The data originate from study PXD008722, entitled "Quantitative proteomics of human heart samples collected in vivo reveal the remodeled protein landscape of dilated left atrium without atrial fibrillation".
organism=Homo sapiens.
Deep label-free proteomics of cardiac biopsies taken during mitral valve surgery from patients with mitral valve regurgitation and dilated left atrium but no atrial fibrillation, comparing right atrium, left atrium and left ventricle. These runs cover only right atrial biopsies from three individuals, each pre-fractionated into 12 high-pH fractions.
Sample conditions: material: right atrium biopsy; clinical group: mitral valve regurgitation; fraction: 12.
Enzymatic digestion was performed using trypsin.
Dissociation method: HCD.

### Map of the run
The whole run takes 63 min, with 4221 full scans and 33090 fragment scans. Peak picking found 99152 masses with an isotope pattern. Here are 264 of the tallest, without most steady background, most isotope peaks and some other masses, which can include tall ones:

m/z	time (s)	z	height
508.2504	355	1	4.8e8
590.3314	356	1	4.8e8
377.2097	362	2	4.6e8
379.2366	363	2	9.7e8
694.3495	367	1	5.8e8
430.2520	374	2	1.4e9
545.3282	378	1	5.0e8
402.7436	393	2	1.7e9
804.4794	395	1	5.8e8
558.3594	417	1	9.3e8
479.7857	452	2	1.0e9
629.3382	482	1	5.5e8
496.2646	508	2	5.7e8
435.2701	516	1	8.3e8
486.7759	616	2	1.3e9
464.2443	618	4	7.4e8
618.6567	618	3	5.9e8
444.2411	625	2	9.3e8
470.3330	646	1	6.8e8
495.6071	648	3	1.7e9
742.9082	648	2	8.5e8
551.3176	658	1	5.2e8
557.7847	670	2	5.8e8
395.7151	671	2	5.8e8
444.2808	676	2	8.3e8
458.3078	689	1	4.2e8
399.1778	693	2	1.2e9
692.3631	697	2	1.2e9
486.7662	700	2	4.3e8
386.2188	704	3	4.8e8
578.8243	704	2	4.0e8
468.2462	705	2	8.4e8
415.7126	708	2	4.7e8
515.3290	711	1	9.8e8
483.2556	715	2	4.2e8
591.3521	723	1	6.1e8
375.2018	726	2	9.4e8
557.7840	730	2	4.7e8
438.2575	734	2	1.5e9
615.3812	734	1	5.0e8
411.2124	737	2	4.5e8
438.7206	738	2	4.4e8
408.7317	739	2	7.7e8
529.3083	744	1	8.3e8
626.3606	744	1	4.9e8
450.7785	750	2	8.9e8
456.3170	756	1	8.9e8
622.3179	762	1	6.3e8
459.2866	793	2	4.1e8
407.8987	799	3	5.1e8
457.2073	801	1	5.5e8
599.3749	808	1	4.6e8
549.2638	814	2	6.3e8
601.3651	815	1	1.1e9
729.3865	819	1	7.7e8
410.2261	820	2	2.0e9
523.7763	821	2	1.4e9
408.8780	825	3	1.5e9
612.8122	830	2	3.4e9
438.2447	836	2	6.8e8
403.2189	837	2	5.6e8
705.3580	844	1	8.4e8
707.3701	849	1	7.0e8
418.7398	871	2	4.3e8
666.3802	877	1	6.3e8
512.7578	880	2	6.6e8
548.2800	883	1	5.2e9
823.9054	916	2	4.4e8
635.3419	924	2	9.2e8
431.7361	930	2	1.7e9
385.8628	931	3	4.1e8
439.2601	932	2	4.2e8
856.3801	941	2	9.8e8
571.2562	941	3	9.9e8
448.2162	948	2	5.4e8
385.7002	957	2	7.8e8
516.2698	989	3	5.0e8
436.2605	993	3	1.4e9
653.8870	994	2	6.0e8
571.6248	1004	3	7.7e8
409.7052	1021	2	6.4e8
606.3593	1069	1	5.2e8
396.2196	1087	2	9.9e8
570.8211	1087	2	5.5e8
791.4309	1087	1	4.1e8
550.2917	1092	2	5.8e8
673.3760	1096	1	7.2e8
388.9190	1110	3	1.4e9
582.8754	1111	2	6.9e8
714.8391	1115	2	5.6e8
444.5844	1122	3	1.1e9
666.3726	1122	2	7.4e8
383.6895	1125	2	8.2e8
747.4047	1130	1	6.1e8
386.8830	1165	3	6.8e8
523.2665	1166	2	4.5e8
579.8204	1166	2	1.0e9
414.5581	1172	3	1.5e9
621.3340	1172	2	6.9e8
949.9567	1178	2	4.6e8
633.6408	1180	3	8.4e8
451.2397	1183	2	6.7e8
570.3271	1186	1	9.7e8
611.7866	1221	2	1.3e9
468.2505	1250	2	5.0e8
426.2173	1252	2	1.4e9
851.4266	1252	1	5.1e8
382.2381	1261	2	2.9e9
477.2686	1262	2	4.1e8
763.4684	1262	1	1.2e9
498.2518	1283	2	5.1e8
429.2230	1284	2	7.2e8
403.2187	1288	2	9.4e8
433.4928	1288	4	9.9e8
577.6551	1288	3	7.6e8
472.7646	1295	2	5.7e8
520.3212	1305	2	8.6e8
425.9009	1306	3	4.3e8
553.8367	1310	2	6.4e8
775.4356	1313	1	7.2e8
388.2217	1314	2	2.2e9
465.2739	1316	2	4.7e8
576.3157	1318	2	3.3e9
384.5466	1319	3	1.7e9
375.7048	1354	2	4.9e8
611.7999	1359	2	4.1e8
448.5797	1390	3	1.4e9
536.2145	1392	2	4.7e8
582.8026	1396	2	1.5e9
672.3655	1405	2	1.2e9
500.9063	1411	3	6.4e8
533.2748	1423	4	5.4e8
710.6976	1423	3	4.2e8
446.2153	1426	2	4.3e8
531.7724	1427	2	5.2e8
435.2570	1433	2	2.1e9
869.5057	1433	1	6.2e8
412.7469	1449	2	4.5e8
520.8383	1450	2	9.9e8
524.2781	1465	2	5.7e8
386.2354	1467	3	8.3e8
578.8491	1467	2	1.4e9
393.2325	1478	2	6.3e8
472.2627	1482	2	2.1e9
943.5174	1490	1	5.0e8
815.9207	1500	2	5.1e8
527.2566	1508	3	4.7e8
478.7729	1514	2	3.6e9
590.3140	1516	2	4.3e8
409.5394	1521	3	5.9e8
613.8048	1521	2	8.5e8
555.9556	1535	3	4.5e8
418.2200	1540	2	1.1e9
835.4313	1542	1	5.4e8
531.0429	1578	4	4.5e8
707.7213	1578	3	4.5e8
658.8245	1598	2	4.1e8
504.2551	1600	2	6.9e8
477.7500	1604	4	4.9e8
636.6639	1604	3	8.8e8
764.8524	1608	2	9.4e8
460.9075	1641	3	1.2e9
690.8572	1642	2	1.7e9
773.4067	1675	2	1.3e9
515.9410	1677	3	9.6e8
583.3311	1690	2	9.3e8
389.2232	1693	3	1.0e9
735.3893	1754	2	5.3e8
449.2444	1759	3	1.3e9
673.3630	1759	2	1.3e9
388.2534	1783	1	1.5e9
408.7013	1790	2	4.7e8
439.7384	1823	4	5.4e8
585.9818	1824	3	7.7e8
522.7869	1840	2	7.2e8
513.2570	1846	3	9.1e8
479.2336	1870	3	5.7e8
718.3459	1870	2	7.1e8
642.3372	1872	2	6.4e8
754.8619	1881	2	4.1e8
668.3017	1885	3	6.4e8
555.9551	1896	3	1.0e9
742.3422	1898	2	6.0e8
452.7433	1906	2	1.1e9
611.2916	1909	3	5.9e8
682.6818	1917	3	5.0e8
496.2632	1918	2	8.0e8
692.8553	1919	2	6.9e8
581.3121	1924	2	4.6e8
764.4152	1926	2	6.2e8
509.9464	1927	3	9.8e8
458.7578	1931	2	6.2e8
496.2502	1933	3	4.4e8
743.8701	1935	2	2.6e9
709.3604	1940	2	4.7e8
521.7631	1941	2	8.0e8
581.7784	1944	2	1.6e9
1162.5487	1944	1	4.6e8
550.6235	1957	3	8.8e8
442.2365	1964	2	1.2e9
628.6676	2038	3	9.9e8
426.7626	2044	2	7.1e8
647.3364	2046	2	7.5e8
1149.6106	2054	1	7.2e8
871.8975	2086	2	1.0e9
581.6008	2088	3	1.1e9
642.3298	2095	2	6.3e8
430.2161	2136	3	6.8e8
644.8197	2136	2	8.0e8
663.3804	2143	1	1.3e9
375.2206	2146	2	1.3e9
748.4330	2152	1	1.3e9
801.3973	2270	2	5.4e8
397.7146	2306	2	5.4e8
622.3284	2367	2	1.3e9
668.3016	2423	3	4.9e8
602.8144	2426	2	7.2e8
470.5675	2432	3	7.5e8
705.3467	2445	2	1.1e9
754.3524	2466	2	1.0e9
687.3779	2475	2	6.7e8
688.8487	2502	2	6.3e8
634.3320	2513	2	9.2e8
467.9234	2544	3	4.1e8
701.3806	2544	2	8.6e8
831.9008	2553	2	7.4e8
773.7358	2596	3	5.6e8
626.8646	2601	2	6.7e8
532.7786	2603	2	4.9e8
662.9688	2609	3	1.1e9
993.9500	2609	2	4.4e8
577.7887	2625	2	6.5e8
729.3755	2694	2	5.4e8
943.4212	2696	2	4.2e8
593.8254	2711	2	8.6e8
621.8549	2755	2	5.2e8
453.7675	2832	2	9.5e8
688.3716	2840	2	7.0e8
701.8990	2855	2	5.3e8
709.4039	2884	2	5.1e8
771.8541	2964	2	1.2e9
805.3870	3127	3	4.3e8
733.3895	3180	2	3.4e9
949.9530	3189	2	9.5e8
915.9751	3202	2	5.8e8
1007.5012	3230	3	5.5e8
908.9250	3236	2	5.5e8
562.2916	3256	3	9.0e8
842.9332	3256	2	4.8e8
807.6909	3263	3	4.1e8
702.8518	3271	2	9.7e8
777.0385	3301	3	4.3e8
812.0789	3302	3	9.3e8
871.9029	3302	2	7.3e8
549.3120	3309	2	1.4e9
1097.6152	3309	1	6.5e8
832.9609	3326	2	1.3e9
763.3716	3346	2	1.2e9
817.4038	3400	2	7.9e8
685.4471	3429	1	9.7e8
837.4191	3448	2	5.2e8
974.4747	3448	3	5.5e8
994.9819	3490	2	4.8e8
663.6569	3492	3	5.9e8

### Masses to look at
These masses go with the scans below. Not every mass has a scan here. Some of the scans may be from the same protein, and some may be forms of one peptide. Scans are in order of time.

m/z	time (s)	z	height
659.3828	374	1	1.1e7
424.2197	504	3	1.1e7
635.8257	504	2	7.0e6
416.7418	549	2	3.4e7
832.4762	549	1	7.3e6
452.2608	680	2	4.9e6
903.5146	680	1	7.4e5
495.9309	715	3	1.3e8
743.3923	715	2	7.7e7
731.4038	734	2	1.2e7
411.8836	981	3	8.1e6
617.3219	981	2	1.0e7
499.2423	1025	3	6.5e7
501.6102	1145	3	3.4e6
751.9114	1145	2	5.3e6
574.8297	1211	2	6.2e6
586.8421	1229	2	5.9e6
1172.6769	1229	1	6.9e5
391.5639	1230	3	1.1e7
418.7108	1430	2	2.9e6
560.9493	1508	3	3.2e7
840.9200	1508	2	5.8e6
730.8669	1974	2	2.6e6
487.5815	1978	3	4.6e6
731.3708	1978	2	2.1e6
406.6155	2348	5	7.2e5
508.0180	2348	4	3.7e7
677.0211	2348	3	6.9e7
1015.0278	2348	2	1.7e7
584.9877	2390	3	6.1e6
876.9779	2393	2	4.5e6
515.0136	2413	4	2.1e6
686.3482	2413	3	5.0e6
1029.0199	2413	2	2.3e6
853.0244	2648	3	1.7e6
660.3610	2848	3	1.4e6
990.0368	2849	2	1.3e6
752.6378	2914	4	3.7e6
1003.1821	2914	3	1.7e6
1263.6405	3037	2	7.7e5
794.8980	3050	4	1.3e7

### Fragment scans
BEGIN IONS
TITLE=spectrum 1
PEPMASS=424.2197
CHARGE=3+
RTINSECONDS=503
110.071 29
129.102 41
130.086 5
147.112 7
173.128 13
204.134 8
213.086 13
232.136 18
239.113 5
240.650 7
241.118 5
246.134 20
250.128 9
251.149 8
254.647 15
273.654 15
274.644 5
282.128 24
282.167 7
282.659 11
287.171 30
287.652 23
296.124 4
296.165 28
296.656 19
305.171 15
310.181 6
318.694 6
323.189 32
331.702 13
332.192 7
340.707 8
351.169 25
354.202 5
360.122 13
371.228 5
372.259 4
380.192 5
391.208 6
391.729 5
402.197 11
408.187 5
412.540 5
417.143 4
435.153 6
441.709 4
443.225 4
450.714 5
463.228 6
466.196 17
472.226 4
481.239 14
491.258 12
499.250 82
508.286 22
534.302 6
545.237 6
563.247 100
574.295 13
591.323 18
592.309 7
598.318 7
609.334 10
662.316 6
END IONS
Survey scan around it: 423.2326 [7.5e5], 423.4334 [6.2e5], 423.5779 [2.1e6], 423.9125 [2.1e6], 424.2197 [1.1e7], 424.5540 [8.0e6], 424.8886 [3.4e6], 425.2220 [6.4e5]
Sequence: KEIHTVPDM[+15.9949]GK (99%)
Source protein: Serine/threonine-protein phosphatase 2A activator (PTPA, Q15257)
Fragment annotation:
110.07: imm. H
129.10: y1-18
130.09: y1-17
147.11: y1
204.13: y2
213.09: internal-PD
239.11: internal-HT
241.12: b2-17
246.13: b4-17^2
250.13: y5-64^2
251.15: internal-IH
254.65: b4^2
282.13: y5^2
287.17: y3-64
296.17: b5-18^2
296.66: b5-17^2
305.17: b5^2
351.17: y3
354.20: b3-17
360.12: internal-PDM[+15.9949]
371.23: b3
380.19: internal-EIH
402.20: y4-64
417.14: internal-PDM[+15.9949]G
441.71: y8-18^2
450.71: y8^2
466.20: y4
481.24: internal-EIHT
491.26: b4-17
499.25: y5-64
508.29: b4
545.24: y5-18
563.25: y5
591.32: b5-18
592.31: b5-17
598.32: y6-64
609.33: b5
662.32: y6

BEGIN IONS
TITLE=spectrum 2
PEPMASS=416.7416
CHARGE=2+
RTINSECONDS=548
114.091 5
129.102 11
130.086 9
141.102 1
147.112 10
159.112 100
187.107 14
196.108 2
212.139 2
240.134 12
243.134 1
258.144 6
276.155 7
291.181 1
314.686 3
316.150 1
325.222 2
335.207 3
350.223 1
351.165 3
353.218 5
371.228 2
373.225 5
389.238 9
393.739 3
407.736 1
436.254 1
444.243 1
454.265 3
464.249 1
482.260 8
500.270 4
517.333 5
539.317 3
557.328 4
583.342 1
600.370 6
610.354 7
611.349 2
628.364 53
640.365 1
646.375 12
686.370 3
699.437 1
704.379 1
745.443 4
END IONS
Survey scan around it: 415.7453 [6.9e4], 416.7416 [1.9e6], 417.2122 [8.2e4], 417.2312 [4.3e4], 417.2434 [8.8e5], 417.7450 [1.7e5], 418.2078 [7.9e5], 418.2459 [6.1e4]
Sequence: SVEKIEK (99%)
Source protein: Conserved oligomeric Golgi complex subunit 2 (COG2, Q14746)
Fragment annotation:
129.10: y1-18
130.09: y1-17
147.11: y1
159.11: a2
187.11: b2
243.13: internal-IE
258.14: y2-18
276.16: y2
314.69: y5-18^2
316.15: b3
371.23: y3-18
373.23: y6^2
389.24: y3
407.74: parent-18^2
444.24: b4
500.27: internal-EKIE
517.33: y4
539.32: b5-18
557.33: b5
628.36: y5-18
646.38: y5
686.37: b6
745.44: y6

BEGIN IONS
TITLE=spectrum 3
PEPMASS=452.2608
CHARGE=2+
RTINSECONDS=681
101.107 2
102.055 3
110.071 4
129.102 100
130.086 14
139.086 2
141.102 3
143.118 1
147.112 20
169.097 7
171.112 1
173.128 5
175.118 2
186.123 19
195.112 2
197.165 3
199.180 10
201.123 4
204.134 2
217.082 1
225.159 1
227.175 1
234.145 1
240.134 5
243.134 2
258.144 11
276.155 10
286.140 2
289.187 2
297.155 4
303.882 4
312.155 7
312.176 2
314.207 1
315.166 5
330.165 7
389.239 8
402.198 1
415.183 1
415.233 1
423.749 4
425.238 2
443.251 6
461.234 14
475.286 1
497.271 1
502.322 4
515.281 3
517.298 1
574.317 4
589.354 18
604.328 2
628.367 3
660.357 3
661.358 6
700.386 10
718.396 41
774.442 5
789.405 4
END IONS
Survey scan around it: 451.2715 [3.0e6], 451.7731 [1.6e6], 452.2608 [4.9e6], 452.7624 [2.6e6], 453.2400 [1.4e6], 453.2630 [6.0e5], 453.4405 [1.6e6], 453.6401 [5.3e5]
Sequence: GKESLLEK (99%)
Source protein: R3H and coiled-coil domain-containing protein 1 (R3HCC1, Q9Y3T6)
Fragment annotation:
101.11: imm. K
102.06: imm. E
129.10: y1-18
130.09: y1-17
147.11: y1
169.10: b2-17
173.13: internal-SL-28
186.12: b2
199.18: internal-LL-28
201.12: internal-SL
217.08: internal-ES
227.18: internal-LL
243.13: internal-LE
258.14: b5^2
276.16: y2
297.16: b3-18
312.16: internal-ESL-18
314.21: internal-SLL
315.17: b3
330.17: internal-ESL
389.24: y3
402.20: b4
415.23: y7-17^2
423.75: y7^2
443.25: parent-18^2
497.27: b5-18
502.32: y4
515.28: b5
589.35: y5
628.37: b6
700.39: y6-18
718.40: y6

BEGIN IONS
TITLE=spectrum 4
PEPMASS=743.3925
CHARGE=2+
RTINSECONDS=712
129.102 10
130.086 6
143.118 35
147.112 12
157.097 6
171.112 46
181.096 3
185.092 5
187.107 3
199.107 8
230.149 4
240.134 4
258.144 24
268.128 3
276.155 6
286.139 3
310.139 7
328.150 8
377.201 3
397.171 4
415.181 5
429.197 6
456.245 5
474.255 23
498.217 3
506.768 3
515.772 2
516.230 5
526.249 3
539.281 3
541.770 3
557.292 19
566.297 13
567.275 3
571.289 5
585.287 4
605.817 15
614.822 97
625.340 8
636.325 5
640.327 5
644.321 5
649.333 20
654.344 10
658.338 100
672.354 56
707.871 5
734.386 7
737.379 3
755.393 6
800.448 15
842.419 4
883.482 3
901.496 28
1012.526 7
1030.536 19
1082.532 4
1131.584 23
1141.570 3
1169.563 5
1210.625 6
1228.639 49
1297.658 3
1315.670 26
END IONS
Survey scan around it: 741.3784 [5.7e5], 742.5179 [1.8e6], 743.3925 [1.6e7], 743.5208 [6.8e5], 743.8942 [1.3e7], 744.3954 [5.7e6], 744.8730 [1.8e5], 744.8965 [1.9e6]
Sequence: AVSPTETKPTPTEK (99%)
Source protein: Titin (TTN, Q8WZ42)
Fragment annotation:
129.10: y1-18
130.09: y1-17
143.12: a2
147.11: y1
157.10: internal-SP-28
171.11: b2
181.10: internal-PT-18
185.09: internal-SP
187.11: internal-VS
199.11: internal-PT
230.15: a3
240.13: b3-18
258.14: b3
268.13: internal-SPT-18
276.16: y2
286.14: internal-SPT
310.14: internal-PTE-18
328.15: internal-PTE
377.20: y3
415.18: internal-SPTE
429.20: internal-PTET
456.25: b5
474.26: y4
506.77: b10^2
515.77: y9^2
526.25: internal-PTPTE
557.29: y5-18
566.30: y10^2
567.28: b6-18
585.29: b6
605.82: b12^2
614.82: y11^2
649.33: y12-18^2
654.34: y6-18
658.34: y12^2
672.35: y6
707.87: y13^2
734.39: parent-18^2
800.45: y7
883.48: y8-18
901.50: y8
1012.53: b10
1030.54: y9
1131.58: y10
1210.63: b12
1228.64: y11
1297.66: y12-18
1315.67: y12

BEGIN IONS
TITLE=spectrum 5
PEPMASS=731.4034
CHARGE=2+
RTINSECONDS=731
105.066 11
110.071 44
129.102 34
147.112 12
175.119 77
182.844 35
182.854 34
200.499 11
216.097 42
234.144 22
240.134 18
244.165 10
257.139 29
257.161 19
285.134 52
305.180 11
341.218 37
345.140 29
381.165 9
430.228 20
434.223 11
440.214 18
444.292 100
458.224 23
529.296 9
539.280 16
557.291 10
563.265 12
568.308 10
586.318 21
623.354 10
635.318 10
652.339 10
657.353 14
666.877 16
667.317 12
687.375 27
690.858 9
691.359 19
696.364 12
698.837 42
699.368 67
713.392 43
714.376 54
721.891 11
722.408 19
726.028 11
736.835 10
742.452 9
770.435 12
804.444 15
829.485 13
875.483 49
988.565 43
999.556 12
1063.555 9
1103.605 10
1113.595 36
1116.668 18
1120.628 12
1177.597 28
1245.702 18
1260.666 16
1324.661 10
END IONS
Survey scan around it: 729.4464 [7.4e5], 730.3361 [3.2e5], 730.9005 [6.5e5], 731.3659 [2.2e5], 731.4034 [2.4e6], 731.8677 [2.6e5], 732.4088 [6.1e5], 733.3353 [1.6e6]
Sequence: SQEKLALKEEASK isolated at M+1 (99%)
Source protein: Titin (TTN, Q8WZ42)
Fragment annotation:
129.10: y1-18
147.11: y1
216.10: b2
234.14: y2
305.18: y3
345.14: b3
434.22: y4
458.22: internal-KEEA
563.27: y5
568.31: b5-18
586.32: b5
623.35: y11^2
657.35: b6
691.36: y6
721.89: parent-18^2
770.44: b7
804.44: y7
875.48: y8
988.57: y9
1116.67: y10
1245.70: y11

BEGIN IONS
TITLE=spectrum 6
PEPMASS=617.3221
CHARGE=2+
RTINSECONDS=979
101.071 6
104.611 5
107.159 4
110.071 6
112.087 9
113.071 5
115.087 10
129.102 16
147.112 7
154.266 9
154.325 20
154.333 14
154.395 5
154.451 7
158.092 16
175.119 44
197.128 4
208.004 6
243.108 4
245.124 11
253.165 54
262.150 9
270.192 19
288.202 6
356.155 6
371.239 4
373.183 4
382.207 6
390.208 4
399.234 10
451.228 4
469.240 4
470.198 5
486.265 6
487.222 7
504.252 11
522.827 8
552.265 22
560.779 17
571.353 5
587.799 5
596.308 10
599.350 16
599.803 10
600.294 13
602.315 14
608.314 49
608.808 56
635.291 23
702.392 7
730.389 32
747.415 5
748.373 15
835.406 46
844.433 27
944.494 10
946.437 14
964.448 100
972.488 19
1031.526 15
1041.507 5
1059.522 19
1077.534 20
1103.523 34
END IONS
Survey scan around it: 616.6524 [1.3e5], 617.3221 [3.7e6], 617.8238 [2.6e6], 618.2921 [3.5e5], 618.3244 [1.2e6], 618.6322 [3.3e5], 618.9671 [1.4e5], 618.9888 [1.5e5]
Sequence: IRESLMNQSR (99%)
Source protein: COMM domain-containing protein 1 (COMMD1, Q8N668)
Fragment annotation:
101.07: imm. Q
112.09: imm. R-17
158.09: y1-17
175.12: y1
243.11: internal-NQ
245.12: y2-17
253.17: b2-17
262.15: y2
270.19: b2
371.24: a3
373.18: y3-17
382.21: b3-17
390.21: y3
399.23: b3
469.24: b4-17
486.27: b4
487.22: y4-17
504.25: y4
552.27: y9-17^2
560.78: y9^2
571.35: a5
599.35: b5
608.31: parent-18^2
608.81: parent-17^2
635.29: y5
702.39: a6
730.39: b6
748.37: y6
835.41: y7
844.43: b7
944.49: a8
946.44: y8-18
964.45: y8
972.49: b8
1031.53: a9
1041.51: b9-18
1059.52: b9
1103.52: y9-17

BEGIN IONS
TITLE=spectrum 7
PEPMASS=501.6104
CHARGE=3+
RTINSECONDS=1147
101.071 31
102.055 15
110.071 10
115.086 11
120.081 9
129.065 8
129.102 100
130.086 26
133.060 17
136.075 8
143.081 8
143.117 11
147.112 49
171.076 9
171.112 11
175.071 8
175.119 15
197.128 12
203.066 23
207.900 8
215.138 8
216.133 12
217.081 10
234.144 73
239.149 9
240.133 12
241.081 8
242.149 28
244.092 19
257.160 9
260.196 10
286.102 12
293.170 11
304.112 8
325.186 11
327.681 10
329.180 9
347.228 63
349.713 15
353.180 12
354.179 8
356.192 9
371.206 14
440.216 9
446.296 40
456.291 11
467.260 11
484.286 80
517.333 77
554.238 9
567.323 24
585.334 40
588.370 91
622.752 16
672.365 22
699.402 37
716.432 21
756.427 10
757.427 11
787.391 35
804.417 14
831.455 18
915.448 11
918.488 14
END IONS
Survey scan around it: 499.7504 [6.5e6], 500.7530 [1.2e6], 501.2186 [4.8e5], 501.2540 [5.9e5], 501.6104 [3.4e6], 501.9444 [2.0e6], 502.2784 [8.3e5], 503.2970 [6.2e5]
Sequence: KQGGITSDQAAVISK (99%)
Source protein: COMM domain-containing protein 1 (COMMD1, Q8N668)
Fragment annotation:
101.07: imm. Q
115.09: internal-AA-28
120.08: b2-18^2
129.10: y1-18
130.09: y1-17
143.08: internal-AA
143.12: internal-GI-28
147.11: y1
171.11: internal-GI
175.07: internal-SD-28
203.07: internal-SD
215.14: y4-17^2
216.13: y2-18
234.14: y2
239.15: b2-18
240.13: b2-17
242.15: internal-AAV
244.09: internal-DQ
257.16: b2
286.10: internal-TSD-18
293.17: b6^2
304.11: internal-TSD
327.68: b7-18^2
329.18: internal-GGIT
347.23: y3
349.71: y7-18^2
354.18: b4-17
356.19: internal-QGGI
371.21: b4
446.30: y4
456.29: a5
467.26: b5-17
484.29: b5
517.33: y5
567.32: b6-18
585.33: b6
588.37: y6
672.37: b7
699.40: y7-17
716.43: y7
787.39: b8
831.46: y8
915.45: b9
918.49: y9

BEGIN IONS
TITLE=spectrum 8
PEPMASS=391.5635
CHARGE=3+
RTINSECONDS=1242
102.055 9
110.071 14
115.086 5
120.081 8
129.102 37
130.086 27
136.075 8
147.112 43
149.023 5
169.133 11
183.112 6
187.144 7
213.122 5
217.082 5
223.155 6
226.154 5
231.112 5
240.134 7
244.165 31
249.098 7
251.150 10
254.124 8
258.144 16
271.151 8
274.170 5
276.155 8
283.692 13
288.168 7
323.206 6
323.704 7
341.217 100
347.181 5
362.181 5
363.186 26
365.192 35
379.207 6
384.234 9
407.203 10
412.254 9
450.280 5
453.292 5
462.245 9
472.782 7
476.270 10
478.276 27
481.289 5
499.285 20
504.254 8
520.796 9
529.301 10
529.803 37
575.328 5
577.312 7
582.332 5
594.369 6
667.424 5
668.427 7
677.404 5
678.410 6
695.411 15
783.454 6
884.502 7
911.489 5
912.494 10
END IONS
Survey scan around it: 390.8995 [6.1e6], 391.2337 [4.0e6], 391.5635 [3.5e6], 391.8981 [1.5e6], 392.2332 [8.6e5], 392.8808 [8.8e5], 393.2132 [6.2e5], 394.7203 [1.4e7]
Sequence: VQHLPVSAPPK (99%)
Source protein: Titin (TTN, Q8WZ42)
Fragment annotation:
110.07: imm. H
129.10: y1-18
130.09: y1-17
147.11: y1
223.16: internal-HL-28
226.15: y2-18
240.13: internal-VSA-18
244.17: y2
251.15: internal-HL
258.14: internal-VSA
288.17: b5^2
323.21: y3-18
341.22: y3
347.18: b3-18
365.19: b3
379.21: internal-QHL
412.25: y4
450.28: a4
478.28: b4
499.29: y5
575.33: b5
695.41: y7
912.49: b9-17

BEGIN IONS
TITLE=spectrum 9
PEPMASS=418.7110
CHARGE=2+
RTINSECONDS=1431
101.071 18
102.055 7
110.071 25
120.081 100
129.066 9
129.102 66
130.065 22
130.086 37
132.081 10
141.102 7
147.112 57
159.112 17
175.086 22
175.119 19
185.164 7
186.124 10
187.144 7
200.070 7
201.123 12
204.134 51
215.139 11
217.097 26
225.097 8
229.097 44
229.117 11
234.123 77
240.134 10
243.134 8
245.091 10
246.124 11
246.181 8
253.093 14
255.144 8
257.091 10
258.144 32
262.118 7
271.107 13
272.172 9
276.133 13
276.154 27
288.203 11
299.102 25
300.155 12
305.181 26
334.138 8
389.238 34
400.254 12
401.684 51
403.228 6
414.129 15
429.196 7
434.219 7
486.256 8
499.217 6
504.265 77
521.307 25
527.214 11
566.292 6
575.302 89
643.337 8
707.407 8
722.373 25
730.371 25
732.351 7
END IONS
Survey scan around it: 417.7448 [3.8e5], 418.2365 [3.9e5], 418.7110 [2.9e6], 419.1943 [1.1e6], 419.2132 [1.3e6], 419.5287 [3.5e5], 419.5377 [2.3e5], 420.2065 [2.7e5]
Sequence: NFADLEK (99%)
Source protein: Regulatory-associated protein of mTOR (RPTOR, Q8N122)
Fragment annotation:
102.06: imm. E
120.08: imm. F
129.10: y1-18
130.09: y1-17
147.11: y1
201.12: internal-DL-28
215.14: internal-LE-28
229.12: internal-DL
234.12: a2
243.13: internal-LE
245.09: b2-17
258.14: y2-18
262.12: b2
276.15: y2
300.16: internal-ADL
334.14: internal-FAD
389.24: y3
429.20: internal-ADLE
486.26: y4-18
504.27: y4
575.30: y5
722.37: y6

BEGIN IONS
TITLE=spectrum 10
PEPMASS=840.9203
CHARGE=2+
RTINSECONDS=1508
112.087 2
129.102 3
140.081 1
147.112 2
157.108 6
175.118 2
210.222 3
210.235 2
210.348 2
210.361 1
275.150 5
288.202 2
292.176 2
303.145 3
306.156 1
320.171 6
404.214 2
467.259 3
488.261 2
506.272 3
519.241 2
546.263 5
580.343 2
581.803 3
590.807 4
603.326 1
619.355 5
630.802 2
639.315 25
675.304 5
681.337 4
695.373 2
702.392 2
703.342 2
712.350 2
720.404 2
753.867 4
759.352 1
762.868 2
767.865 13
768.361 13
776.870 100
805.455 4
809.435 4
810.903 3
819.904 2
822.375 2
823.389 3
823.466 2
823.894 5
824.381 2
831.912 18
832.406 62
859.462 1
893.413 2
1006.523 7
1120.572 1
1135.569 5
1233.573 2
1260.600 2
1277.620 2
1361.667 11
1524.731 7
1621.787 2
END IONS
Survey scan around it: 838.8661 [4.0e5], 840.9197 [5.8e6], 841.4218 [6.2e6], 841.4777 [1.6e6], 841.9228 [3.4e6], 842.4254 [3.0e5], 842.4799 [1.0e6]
Sequence: RYPEEFALRDQEK (99%)
Source protein: 6-phosphofructo-2-kinase/fructose-2,6-bisphosphatase 2 (PFKFB2, O60825)
Fragment annotation:
112.09: imm. R-17
129.10: y1-18
147.11: y1
292.18: a2
303.15: b2-17
320.17: b2
404.21: y3
519.24: y4
546.26: b4
581.80: b9^2
630.80: b10-17^2
639.32: b10^2
675.30: b5
681.34: y11^2
703.34: b11^2
753.87: y12-18^2
759.35: b12-17^2
762.87: y12^2
767.87: b12^2
768.36: b12^2 M+1
822.38: b6
831.91: parent-18^2
832.41: parent-17^2
859.46: y7
893.41: b7
1006.52: y8
1135.57: y9
1260.60: b10-17
1277.62: b10
1361.67: y11
1524.73: y12

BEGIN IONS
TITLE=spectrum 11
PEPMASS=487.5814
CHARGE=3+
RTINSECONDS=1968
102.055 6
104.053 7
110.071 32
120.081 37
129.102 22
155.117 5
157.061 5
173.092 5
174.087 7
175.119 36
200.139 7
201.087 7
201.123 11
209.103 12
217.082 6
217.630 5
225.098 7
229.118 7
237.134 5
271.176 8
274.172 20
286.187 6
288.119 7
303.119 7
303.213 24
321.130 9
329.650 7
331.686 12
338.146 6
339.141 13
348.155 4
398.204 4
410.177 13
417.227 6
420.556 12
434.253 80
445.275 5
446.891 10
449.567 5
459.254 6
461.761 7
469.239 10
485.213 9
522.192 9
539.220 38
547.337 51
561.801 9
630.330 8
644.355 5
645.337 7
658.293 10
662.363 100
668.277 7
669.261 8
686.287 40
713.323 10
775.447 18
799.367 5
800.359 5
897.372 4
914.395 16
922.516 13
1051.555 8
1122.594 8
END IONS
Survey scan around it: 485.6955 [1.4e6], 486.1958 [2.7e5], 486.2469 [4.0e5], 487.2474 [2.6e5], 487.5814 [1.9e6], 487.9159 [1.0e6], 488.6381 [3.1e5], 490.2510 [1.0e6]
Sequence: NSHAEFLDIMKR (99%)
Source protein: Deoxyribonuclease TATDN1 (TATDN1, Q6P1N9)
Fragment annotation:
102.06: imm. E
104.05: imm. M
110.07: imm. H
120.08: imm. F
173.09: internal-AE-28
174.09: a2
175.12: y1
201.09: internal-AE
201.12: internal-LD-28
209.10: internal-HA
217.63: y3^2
225.10: internal-SH
229.12: internal-LD
274.17: y4^2
286.19: y2-17
303.21: y2
321.13: b3-18
331.69: y5^2
338.15: internal-HAE
339.14: b3
348.16: internal-AEF
410.18: b4
417.23: y3-17
420.56: y10^3
434.25: y3
449.57: y11^3
461.76: y7^2
485.21: internal-HAEF
522.19: b5-17
539.22: b5
547.34: y4
561.80: y9^2
630.33: y10^2
644.36: y5-18
645.34: y5-17
658.29: a6
662.36: y5
668.28: b6-18
669.26: b6-17
686.29: b6
775.45: y6
799.37: b7
897.37: b8-17
914.40: b8
922.52: y7
1051.56: y8
1122.59: y9

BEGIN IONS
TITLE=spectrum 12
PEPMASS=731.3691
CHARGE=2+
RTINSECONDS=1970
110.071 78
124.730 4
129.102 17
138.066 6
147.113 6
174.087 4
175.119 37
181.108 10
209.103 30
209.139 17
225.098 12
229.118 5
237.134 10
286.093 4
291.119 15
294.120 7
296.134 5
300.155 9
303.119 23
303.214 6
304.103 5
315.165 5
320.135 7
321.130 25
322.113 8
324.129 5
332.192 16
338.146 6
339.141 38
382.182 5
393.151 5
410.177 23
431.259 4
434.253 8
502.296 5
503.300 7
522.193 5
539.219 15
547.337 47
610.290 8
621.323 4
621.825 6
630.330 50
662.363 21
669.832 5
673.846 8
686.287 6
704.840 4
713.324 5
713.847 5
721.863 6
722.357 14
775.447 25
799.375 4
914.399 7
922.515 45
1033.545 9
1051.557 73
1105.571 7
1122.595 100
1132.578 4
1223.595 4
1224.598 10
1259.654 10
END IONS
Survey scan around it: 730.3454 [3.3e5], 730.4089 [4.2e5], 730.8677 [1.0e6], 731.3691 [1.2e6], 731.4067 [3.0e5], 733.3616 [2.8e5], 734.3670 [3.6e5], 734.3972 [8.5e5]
Sequence: NSHAEFLDIMKR isolated at M+1 (99%)
Source protein: Deoxyribonuclease TATDN1 (TATDN1, Q6P1N9)
Fragment annotation:
110.07: imm. H
174.09: a2
175.12: y1
181.11: internal-HA-28
209.10: internal-HA
225.10: internal-SH
229.12: internal-LD
296.13: internal-SHA
303.21: y2
320.14: internal-HAE-18
321.13: b3-18
322.11: b3-17
338.15: internal-HAE
339.14: b3
382.18: a4
393.15: b4-17
410.18: b4
434.25: y3
522.19: b5-17
539.22: b5
547.34: y4
621.32: y10-18^2
621.83: y10-18^2 M+1
630.33: y10^2
662.36: y5
673.85: y11^2
686.29: b6
721.86: parent-18^2
722.36: parent-17^2
775.45: y6
799.38: b7
914.40: b8
922.52: y7
1033.55: y8-18
1051.56: y8
1105.57: y9-17
1122.60: y9
1259.65: y10

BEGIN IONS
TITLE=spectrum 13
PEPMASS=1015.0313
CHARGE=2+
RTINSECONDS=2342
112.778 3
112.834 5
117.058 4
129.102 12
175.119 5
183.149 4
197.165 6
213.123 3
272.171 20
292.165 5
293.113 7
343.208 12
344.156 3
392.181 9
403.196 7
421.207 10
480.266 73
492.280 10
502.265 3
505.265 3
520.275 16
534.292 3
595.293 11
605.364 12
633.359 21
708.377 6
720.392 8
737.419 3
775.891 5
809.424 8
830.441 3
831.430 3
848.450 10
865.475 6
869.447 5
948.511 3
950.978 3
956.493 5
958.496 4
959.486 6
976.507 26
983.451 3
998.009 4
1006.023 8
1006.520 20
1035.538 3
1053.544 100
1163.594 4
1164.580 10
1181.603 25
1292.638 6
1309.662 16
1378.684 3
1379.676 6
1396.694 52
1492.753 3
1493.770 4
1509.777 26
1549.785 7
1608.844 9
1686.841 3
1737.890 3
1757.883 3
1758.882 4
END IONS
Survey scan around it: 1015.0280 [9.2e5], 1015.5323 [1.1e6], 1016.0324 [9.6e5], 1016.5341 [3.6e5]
Sequence: KYEVLSQQPFTLDHAPR (99%)
Source protein: Titin (TTN, Q8WZ42)
Fragment annotation:
175.12: y1
272.17: y2
292.17: b2
293.11: internal-YE
343.21: y3
344.16: internal-SQQ
392.18: internal-YEV
403.20: b3-18
421.21: b3
480.27: y4
492.28: a4
502.27: b4-18
505.27: internal-YEVL
520.28: b4
595.29: y5
605.36: a5
633.36: b5
708.38: y6
720.39: b6
809.42: y7
830.44: b7-18
831.43: b7-17
848.45: b7
869.45: y15^2
948.51: a8
950.98: y16^2
956.49: y8
958.50: b8-18
959.49: b8-17
976.51: b8
1006.02: parent-18^2
1006.52: parent-17^2
1035.54: y9-18
1053.54: y9
1163.59: y10-18
1164.58: y10-17
1181.60: y10
1292.64: y11-17
1309.66: y11
1378.68: y12-18
1379.68: y12-17
1396.69: y12
1492.75: y13-17
1509.78: y13
1549.79: b13
1608.84: y14
1686.84: b14
1737.89: y15
1757.88: b15
1758.88: b15 M+1

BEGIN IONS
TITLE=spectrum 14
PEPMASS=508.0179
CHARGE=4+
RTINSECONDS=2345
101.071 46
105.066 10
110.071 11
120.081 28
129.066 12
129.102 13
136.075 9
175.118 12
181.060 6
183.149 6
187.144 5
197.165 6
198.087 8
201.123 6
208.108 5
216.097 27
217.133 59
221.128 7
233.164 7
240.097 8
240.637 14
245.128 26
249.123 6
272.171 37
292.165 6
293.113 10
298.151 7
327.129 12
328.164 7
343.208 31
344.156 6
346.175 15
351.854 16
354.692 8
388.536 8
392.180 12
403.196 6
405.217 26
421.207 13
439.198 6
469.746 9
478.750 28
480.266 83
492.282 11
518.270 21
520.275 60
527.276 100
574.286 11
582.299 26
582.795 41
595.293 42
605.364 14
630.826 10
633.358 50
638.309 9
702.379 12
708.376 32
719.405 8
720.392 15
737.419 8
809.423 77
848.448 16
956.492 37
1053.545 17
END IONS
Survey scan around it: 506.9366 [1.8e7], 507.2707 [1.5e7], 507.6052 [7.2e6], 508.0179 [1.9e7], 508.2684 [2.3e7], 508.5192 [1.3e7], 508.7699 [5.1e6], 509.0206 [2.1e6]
Same neutral mass as scan 13, at another charge and at about the same time. Recurring here: scan 13's y2, y3, y4, y5, y6, y7, y8 and y9.
Sequence: KYEVLSQQPFTLDHAPR (99%)
Source protein: Titin (TTN, Q8WZ42)
Fragment annotation:
101.07: imm. Q
110.07: imm. H
120.08: imm. F
136.08: imm. Y
175.12: y1
198.09: internal-SQ-18
201.12: internal-LS
216.10: internal-SQ
217.13: internal-PF-28
221.13: internal-FT-28
240.64: y4^2
245.13: internal-PF
249.12: internal-FT
272.17: y2
292.17: b2
293.11: internal-YE
298.15: y5^2
343.21: y3
344.16: internal-SQQ
346.18: y6-17^2
351.85: y9^3
354.69: y6^2
392.18: internal-YEV
403.20: b3-18
405.22: y7^2
421.21: b3
469.75: y8-18^2
478.75: y8^2
480.27: y4
492.28: a4
518.27: y9-18^2
520.28: b4
527.28: y9^2
574.29: internal-PFTLD
582.30: y10-18^2
582.80: y10-17^2
595.29: y5
605.36: a5
633.36: b5
702.38: b6-18
708.38: y6
720.39: b6
809.42: y7
848.45: b7
956.49: y8
1053.55: y9

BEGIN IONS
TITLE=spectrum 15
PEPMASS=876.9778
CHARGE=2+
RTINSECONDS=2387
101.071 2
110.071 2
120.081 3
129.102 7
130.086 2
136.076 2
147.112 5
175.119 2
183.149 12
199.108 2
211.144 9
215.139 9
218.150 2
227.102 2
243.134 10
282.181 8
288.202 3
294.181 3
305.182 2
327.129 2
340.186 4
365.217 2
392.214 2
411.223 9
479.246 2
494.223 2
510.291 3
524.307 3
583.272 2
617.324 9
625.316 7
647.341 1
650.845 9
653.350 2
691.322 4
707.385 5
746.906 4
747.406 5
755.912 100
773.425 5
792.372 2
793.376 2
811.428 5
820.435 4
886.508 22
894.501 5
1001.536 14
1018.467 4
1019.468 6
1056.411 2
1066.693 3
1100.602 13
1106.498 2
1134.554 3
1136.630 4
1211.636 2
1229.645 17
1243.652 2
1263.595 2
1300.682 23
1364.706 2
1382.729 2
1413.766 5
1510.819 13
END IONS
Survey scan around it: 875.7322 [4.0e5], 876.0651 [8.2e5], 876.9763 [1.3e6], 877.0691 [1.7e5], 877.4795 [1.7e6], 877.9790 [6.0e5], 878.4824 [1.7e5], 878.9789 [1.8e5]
Sequence: LEPLAEVDLRPQSSAK (99%)
Source protein: Tubulin-specific chaperone cofactor E-like protein (TBCEL, Q5QJ74)
Fragment annotation:
101.07: imm. Q
129.10: y1-18
130.09: y1-17
147.11: y1
183.15: internal-PL-28
199.11: internal-EP-28
211.14: internal-PL
215.14: a2
218.15: y2
227.10: internal-EP
243.13: b2
282.18: internal-PLA
305.18: y3
340.19: b3
392.21: y4
411.22: internal-EPLA
510.29: internal-PLAEV
524.31: b5
617.32: y6
625.32: internal-PLAEVD
650.85: y12^2
653.35: b6
707.39: y13^2
746.91: y14-18^2
747.41: y14-17^2
755.91: y14^2
773.43: y7
811.43: y15-18^2
820.44: y15^2
886.51: y8
1001.54: y9
1100.60: y10
1136.63: b10
1211.64: y11-18
1229.65: y11
1300.68: y12
1413.77: y13
1510.82: y14
Likely interfering peptide: QSQIQVFEDGADTTSPETPDSSASK, charge 3, m/z 875.73; its peaks: y5 479.25, y7 691.32, y8 792.37, y10 1018.47

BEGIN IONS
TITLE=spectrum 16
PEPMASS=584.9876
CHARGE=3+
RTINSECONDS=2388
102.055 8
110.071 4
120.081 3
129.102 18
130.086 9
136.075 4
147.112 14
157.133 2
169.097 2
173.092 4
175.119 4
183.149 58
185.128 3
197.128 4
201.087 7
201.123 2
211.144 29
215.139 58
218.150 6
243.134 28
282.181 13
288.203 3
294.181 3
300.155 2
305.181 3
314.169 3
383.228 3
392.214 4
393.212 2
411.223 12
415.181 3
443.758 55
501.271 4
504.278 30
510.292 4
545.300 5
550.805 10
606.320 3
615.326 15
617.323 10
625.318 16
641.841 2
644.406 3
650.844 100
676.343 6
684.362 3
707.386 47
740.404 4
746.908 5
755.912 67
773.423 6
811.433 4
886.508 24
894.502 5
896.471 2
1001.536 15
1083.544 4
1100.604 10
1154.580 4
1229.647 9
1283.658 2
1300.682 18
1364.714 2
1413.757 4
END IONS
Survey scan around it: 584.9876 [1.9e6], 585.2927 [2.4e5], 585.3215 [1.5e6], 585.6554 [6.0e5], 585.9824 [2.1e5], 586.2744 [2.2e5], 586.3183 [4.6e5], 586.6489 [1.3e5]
Same neutral mass as scan 15, in a different charge state and at about the same time. Shared peaks include that scan's y9, y10, y11, y12, y12^2, y13, y13^2 and y14^2.
Sequence: LEPLAEVDLRPQSSAK (99%)
Source protein: Tubulin-specific chaperone cofactor E-like protein (TBCEL, Q5QJ74)
Fragment annotation:
102.06: imm. E
129.10: y1-18
130.09: y1-17
147.11: y1
157.13: internal-LA-28
173.09: internal-AE-28
183.15: internal-PL-28
185.13: internal-LA
201.09: internal-AE
201.12: y2-17
211.14: internal-PL
215.14: a2
218.15: y2
243.13: b2
282.18: internal-PLA
300.16: internal-AEV
305.18: y3
314.17: internal-LAE
392.21: y4
411.22: internal-EPLA
415.18: internal-AEVD
443.76: y8^2
501.27: y9^2
504.28: y14^3
510.29: internal-PLAEV
550.81: y10^2
606.32: y11-18^2
615.33: y11^2
617.32: y6
625.32: internal-PLAEVD
641.84: y12-18^2
650.84: y12^2
707.39: y13^2
746.91: y14-18^2
755.91: y14^2
773.42: y7
811.43: y15-18^2
886.51: y8
1001.54: y9
1100.60: y10
1229.65: y11
1283.66: y12-17
1300.68: y12
1413.76: y13

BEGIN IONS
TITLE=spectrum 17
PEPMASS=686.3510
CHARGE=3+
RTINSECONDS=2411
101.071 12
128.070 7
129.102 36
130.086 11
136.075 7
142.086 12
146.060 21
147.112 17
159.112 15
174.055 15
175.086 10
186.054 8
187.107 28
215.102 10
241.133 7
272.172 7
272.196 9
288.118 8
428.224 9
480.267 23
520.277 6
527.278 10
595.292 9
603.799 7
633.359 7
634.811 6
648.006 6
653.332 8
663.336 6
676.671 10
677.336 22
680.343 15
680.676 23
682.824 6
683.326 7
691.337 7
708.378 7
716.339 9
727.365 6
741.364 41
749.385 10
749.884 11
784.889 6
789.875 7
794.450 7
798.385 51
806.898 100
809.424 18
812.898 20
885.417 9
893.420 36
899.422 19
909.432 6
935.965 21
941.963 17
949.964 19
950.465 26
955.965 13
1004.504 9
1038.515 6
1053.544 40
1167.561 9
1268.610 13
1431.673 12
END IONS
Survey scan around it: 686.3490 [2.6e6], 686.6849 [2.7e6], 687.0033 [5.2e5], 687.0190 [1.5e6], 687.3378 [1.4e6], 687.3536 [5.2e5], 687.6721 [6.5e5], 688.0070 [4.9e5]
Compared with scan 13, the neutral mass is about 27.98 Da heavier. The peaks in common include scan 13's b4, b5, y2, y4, y5, y6, y7 and y9. Shifted by that mass: scan 13's b8 to 1004.50.
Sequence: KYEVLS[+27.9949]QQPFTLDHAPR (85%)
Source protein: Titin (TTN, Q8WZ42)
Fragment annotation:
101.07: imm. Q
136.08: imm. Y
272.17: y2
480.27: y4
520.28: b4
527.28: y9^2
595.29: y5
633.36: b5
680.34: parent-18^3
680.68: parent-17^3
708.38: y6
809.42: y7
941.96: b16^2
955.97: y16-18^2
1004.50: b8
1053.54: y9

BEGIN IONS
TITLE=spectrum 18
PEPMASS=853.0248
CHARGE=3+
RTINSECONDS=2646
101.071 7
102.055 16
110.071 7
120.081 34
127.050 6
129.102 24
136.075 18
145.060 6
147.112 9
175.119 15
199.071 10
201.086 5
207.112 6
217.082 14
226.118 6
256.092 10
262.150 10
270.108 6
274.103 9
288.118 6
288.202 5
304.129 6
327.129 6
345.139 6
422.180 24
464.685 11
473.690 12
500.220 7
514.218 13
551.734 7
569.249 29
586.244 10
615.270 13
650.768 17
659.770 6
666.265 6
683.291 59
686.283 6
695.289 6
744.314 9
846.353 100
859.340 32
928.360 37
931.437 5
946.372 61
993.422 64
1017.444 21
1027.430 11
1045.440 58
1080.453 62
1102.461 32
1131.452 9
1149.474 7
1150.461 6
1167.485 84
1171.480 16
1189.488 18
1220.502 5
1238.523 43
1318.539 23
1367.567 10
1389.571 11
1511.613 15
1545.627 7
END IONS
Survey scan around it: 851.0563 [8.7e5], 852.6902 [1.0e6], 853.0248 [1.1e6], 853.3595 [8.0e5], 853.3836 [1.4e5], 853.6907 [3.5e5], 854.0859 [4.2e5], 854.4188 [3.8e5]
Sequence: VREDDEDSVGSEASSFYNFC[+57.0215]SR isolated at M+1 (99%)
Source protein: Serine/threonine/tyrosine-interacting-like protein 2 (STYXL2, Q5VZP5)
Fragment annotation:
102.06: imm. E
120.08: b2-17^2
127.05: internal-GS-18
136.08: imm. Y
145.06: internal-GS
175.12: y1
199.07: internal-SE-18
201.09: internal-EA
217.08: internal-SE
256.09: internal-GSE-18
262.15: y2
270.11: internal-SEA-18
274.10: internal-GSE
288.12: internal-SEA
345.14: internal-GSEA
422.18: y3
464.69: b8-18^2
473.69: b8^2
514.22: b9-18^2
551.73: b10^2
569.25: y4
586.24: b11-18^2
615.27: b5
650.77: b12-18^2
659.77: b12^2
666.27: y5-17
683.29: y5
686.28: b13-18^2
695.29: b13^2
744.31: b6
846.35: y6
859.34: b7
928.36: b8-18
946.37: b8
993.42: y7
1017.44: a9
1027.43: b9-18
1045.44: b9
1080.45: y8
1102.46: b10
1149.47: y9-18
1150.46: y9-17
1167.49: y9
1171.48: b11-18
1189.49: b11
1220.50: y10-18
1238.52: y10
1318.54: b12
1367.57: y11
1389.57: b13
1511.61: y13
1545.63: b15-18

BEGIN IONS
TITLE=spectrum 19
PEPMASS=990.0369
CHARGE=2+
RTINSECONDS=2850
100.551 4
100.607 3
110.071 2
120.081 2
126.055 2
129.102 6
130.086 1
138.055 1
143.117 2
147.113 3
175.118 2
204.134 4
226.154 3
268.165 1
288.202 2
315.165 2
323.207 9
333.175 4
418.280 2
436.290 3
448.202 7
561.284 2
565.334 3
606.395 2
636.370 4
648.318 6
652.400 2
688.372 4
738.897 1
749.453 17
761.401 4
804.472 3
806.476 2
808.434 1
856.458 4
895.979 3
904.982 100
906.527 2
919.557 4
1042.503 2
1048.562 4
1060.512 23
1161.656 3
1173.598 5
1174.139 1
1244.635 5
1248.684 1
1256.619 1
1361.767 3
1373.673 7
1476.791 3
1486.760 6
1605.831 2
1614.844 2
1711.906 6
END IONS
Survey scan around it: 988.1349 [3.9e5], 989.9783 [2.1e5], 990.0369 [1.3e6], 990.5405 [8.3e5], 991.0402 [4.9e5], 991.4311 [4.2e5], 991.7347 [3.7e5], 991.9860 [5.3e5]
Sequence: GIPPKIEALPSDISIDEGK (99%)
Source protein: Titin (TTN, Q8WZ42)
Fragment annotation:
129.10: y1-18
130.09: y1-17
143.12: a2
147.11: y1
204.13: y2
226.15: internal-PK
268.17: b3
315.17: y3-18
323.21: internal-PPK
333.18: y3
436.29: internal-IPPK
448.20: y4
561.28: y5
565.33: internal-PPKIE
606.40: b6
636.37: internal-PPKIEA
648.32: y6
652.40: internal-PKIEAL
761.40: y7
806.48: b8
856.46: y16^2
895.98: y17-18^2
904.98: y17^2
919.56: b9
1042.50: y10-18
1060.51: y10
1173.60: y11
1244.64: y12
1373.67: y13
1486.76: y14
1614.84: y15
1711.91: y16

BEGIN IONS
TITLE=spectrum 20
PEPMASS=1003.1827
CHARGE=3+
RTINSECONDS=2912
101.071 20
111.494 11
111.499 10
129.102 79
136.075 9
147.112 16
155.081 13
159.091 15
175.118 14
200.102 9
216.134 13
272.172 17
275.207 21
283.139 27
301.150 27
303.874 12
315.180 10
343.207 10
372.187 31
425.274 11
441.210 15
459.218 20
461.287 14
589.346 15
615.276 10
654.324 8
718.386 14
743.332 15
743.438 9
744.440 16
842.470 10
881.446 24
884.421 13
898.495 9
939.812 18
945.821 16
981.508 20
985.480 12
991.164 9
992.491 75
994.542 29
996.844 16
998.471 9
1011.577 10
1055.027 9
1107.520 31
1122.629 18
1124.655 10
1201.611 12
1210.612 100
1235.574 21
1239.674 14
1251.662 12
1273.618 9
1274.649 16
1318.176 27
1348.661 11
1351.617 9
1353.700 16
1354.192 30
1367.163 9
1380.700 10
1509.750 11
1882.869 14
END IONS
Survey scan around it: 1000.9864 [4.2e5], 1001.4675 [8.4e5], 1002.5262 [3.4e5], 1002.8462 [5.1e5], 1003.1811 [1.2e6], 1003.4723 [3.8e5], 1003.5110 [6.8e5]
Sequence: ATQASKPLTLIDEEEEEKLYEQWKK isolated at M+1 (99%)
Source protein: Serine/threonine/tyrosine-interacting-like protein 2 (STYXL2, Q5VZP5)
Fragment annotation:
101.07: imm. Q
129.10: y1-18
136.08: imm. Y
147.11: y1
155.08: b2-18
159.09: imm. W
200.10: internal-QA
216.13: internal-SK
275.21: y2
283.14: b3-18
301.15: b3
315.18: internal-WK
372.19: b4
425.27: internal-PLTL
441.21: b5-18
459.22: b5
461.29: y3
589.35: y4
718.39: y5
881.45: y6
884.42: y13^2
898.50: b9
994.54: y7
996.84: parent-18^3
998.47: y15^2
1011.58: b10
1055.03: y16^2
1122.63: y8
1124.66: b11
1201.61: y19-18^2
1210.61: y19^2
1239.67: b12
1251.66: y9
1273.62: b22^2
1274.65: y20^2
1318.18: y21^2
1353.70: y22^2
1354.19: y22^2 M+1
1380.70: y10
1509.75: y11
1882.87: y14

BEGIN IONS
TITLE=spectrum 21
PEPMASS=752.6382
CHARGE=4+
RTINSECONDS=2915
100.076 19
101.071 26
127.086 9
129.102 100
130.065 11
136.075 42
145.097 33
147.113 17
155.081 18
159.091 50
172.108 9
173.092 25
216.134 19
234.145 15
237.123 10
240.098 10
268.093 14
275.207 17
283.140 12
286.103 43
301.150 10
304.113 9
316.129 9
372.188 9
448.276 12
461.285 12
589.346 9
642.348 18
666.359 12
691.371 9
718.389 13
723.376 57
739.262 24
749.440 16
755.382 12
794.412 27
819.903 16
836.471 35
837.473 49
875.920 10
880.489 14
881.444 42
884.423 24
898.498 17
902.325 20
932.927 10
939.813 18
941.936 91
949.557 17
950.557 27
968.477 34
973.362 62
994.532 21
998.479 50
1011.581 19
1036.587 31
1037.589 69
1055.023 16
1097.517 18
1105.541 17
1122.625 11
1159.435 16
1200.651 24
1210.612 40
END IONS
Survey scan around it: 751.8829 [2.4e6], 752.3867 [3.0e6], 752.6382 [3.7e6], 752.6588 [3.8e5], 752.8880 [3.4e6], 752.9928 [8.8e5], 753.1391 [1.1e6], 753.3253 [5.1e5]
Sequence: ATQASKPLTLIDEEEEEKLYEQWKK isolated at M+1 (99%)
Source protein: Serine/threonine/tyrosine-interacting-like protein 2 (STYXL2, Q5VZP5)
Fragment annotation:
101.07: imm. Q
129.10: y1-18
136.08: imm. Y
145.10: a2
147.11: y1
155.08: b2-18
159.09: imm. W
173.09: b2
216.13: internal-SK
275.21: y2
283.14: b3-18
301.15: b3
372.19: b4
461.29: y3
589.35: y4
666.36: b7-18
718.39: y5
755.38: y11^2
819.90: y12^2
880.49: b9-18
881.44: y6
884.42: y13^2
898.50: b9
932.93: y14-18^2
941.94: y14^2
994.53: y7
998.48: y15^2
1011.58: b10
1055.02: y16^2
1105.54: y17^2
1122.63: y8
1210.61: y19^2

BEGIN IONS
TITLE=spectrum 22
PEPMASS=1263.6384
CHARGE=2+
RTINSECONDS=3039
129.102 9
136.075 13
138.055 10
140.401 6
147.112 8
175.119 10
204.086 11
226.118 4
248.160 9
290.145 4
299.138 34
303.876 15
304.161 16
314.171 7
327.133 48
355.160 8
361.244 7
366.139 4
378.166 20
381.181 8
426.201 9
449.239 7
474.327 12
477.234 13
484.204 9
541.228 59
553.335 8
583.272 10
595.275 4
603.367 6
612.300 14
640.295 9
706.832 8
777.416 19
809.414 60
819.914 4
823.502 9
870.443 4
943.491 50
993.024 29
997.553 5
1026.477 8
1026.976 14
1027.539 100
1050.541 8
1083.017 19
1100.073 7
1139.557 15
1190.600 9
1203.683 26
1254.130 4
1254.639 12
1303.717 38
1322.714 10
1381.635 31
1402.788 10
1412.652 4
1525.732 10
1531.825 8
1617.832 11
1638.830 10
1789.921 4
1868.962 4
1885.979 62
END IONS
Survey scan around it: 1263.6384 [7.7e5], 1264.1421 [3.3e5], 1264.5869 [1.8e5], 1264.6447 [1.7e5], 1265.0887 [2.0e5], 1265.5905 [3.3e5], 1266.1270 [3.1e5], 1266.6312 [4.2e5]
Sequence: YYVDVPQEEVPFRYHELITK isolated at M+1 (99%)
Source protein: Tubulin-specific chaperone cofactor E-like protein (TBCEL, Q5QJ74)
Fragment annotation:
129.10: y1-18
136.08: imm. Y
147.11: y1
226.12: internal-PQ
248.16: y2
299.14: a2
314.17: internal-VDV
327.13: b2
355.16: internal-PQE
361.24: y3
378.17: internal-YVD
426.20: b3
474.33: y4
477.23: internal-YVDV
484.20: internal-PQEE
541.23: b4
583.27: internal-PQEEV
603.37: y5
612.30: a5
640.30: b5
943.49: y15^2
993.02: y16^2
1026.48: b16^2
1026.98: b16^2 M+1
1050.54: y17^2
1083.02: b17^2
1100.07: y18^2
1139.56: b18^2
1254.13: parent-18^2
1254.64: parent-18^2 M+1
1303.72: y10
1402.79: y11
1531.83: y12
1868.96: y15-17
1885.98: y15

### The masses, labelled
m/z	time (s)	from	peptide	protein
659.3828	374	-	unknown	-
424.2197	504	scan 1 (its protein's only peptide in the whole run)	KEIHTVPDM[+15.9949]GK	PTPA (rests on one peptide)
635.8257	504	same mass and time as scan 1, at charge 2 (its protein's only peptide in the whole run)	KEIHTVPDM[+15.9949]GK	PTPA (rests on one peptide)
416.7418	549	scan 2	SVEKIEK	COG2
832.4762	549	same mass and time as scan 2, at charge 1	SVEKIEK	COG2
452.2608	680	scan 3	GKESLLEK	R3HCC1
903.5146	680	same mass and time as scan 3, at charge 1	GKESLLEK	R3HCC1
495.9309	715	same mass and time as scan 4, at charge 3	AVSPTETKPTPTEK	TTN
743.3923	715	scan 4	AVSPTETKPTPTEK	TTN
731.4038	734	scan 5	SQEKLALKEEASK isolated at M+1	TTN
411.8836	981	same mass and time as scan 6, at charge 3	IRESLMNQSR	COMMD1
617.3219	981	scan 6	IRESLMNQSR	COMMD1
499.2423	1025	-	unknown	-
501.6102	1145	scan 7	KQGGITSDQAAVISK	COMMD1
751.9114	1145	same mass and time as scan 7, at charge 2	KQGGITSDQAAVISK	COMMD1
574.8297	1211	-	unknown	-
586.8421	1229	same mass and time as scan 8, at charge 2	VQHLPVSAPPK	TTN
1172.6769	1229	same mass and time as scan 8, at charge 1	VQHLPVSAPPK	TTN
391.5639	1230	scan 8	VQHLPVSAPPK	TTN
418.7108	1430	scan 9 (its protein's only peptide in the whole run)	NFADLEK	RPTOR (rests on one peptide)
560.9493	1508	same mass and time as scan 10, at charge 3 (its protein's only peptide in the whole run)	RYPEEFALRDQEK	PFKFB2 (rests on one peptide)
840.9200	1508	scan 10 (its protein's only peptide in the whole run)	RYPEEFALRDQEK	PFKFB2 (rests on one peptide)
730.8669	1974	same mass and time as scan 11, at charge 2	NSHAEFLDIMKR	TATDN1
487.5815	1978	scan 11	NSHAEFLDIMKR	TATDN1
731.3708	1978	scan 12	NSHAEFLDIMKR isolated at M+1	TATDN1
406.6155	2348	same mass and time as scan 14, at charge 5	KYEVLSQQPFTLDHAPR	TTN
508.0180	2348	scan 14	KYEVLSQQPFTLDHAPR	TTN
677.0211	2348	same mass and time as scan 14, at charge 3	KYEVLSQQPFTLDHAPR	TTN
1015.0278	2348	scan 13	KYEVLSQQPFTLDHAPR	TTN
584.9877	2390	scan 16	LEPLAEVDLRPQSSAK	TBCEL
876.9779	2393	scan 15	LEPLAEVDLRPQSSAK	TBCEL
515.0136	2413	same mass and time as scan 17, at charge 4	KYEVLS[+27.9949]QQPFTLDHAPR	TTN
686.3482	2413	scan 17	KYEVLS[+27.9949]QQPFTLDHAPR	TTN
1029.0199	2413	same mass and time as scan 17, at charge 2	KYEVLS[+27.9949]QQPFTLDHAPR	TTN
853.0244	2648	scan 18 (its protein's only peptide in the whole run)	VREDDEDSVGSEASSFYNFC[+57.0215]SR isolated at M+1	STYXL2 (rests on one peptide)
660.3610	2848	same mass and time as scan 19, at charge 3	GIPPKIEALPSDISIDEGK	TTN
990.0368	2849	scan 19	GIPPKIEALPSDISIDEGK	TTN
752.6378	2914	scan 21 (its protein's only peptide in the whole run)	ATQASKPLTLIDEEEEEKLYEQWKK isolated at M+1	STYXL2 (rests on one peptide)
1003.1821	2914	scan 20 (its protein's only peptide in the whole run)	ATQASKPLTLIDEEEEEKLYEQWKK isolated at M+1	STYXL2 (rests on one peptide)
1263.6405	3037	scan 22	YYVDVPQEEVPFRYHELITK isolated at M+1	TBCEL
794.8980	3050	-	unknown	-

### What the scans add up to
- Scans 4, 5, 8, 13, 14, 17 and 19: 5 peptides of Titin (TTN, Q8WZ42). These scans cover residues 33286-33302, 33622-33646, 33916-33928 and 34253-34271 of its 34350 residues.
- Scans 6 and 7: 2 peptides of COMM domain-containing protein 1 (COMMD1, Q8N668). These scans cover residues 82-96 and 105-114 of its 190 residues.
- Scans 15, 16 and 22: 2 peptides of Tubulin-specific chaperone cofactor E-like protein (TBCEL, Q5QJ74). These scans cover residues 307-326 and 330-345 of its 424 residues.
- Scans 18, 20 and 21: 2 peptides of Serine/threonine/tyrosine-interacting-like protein 2 (STYXL2, Q5VZP5). These scans cover residues 332-356 and 515-536 of its 1158 residues.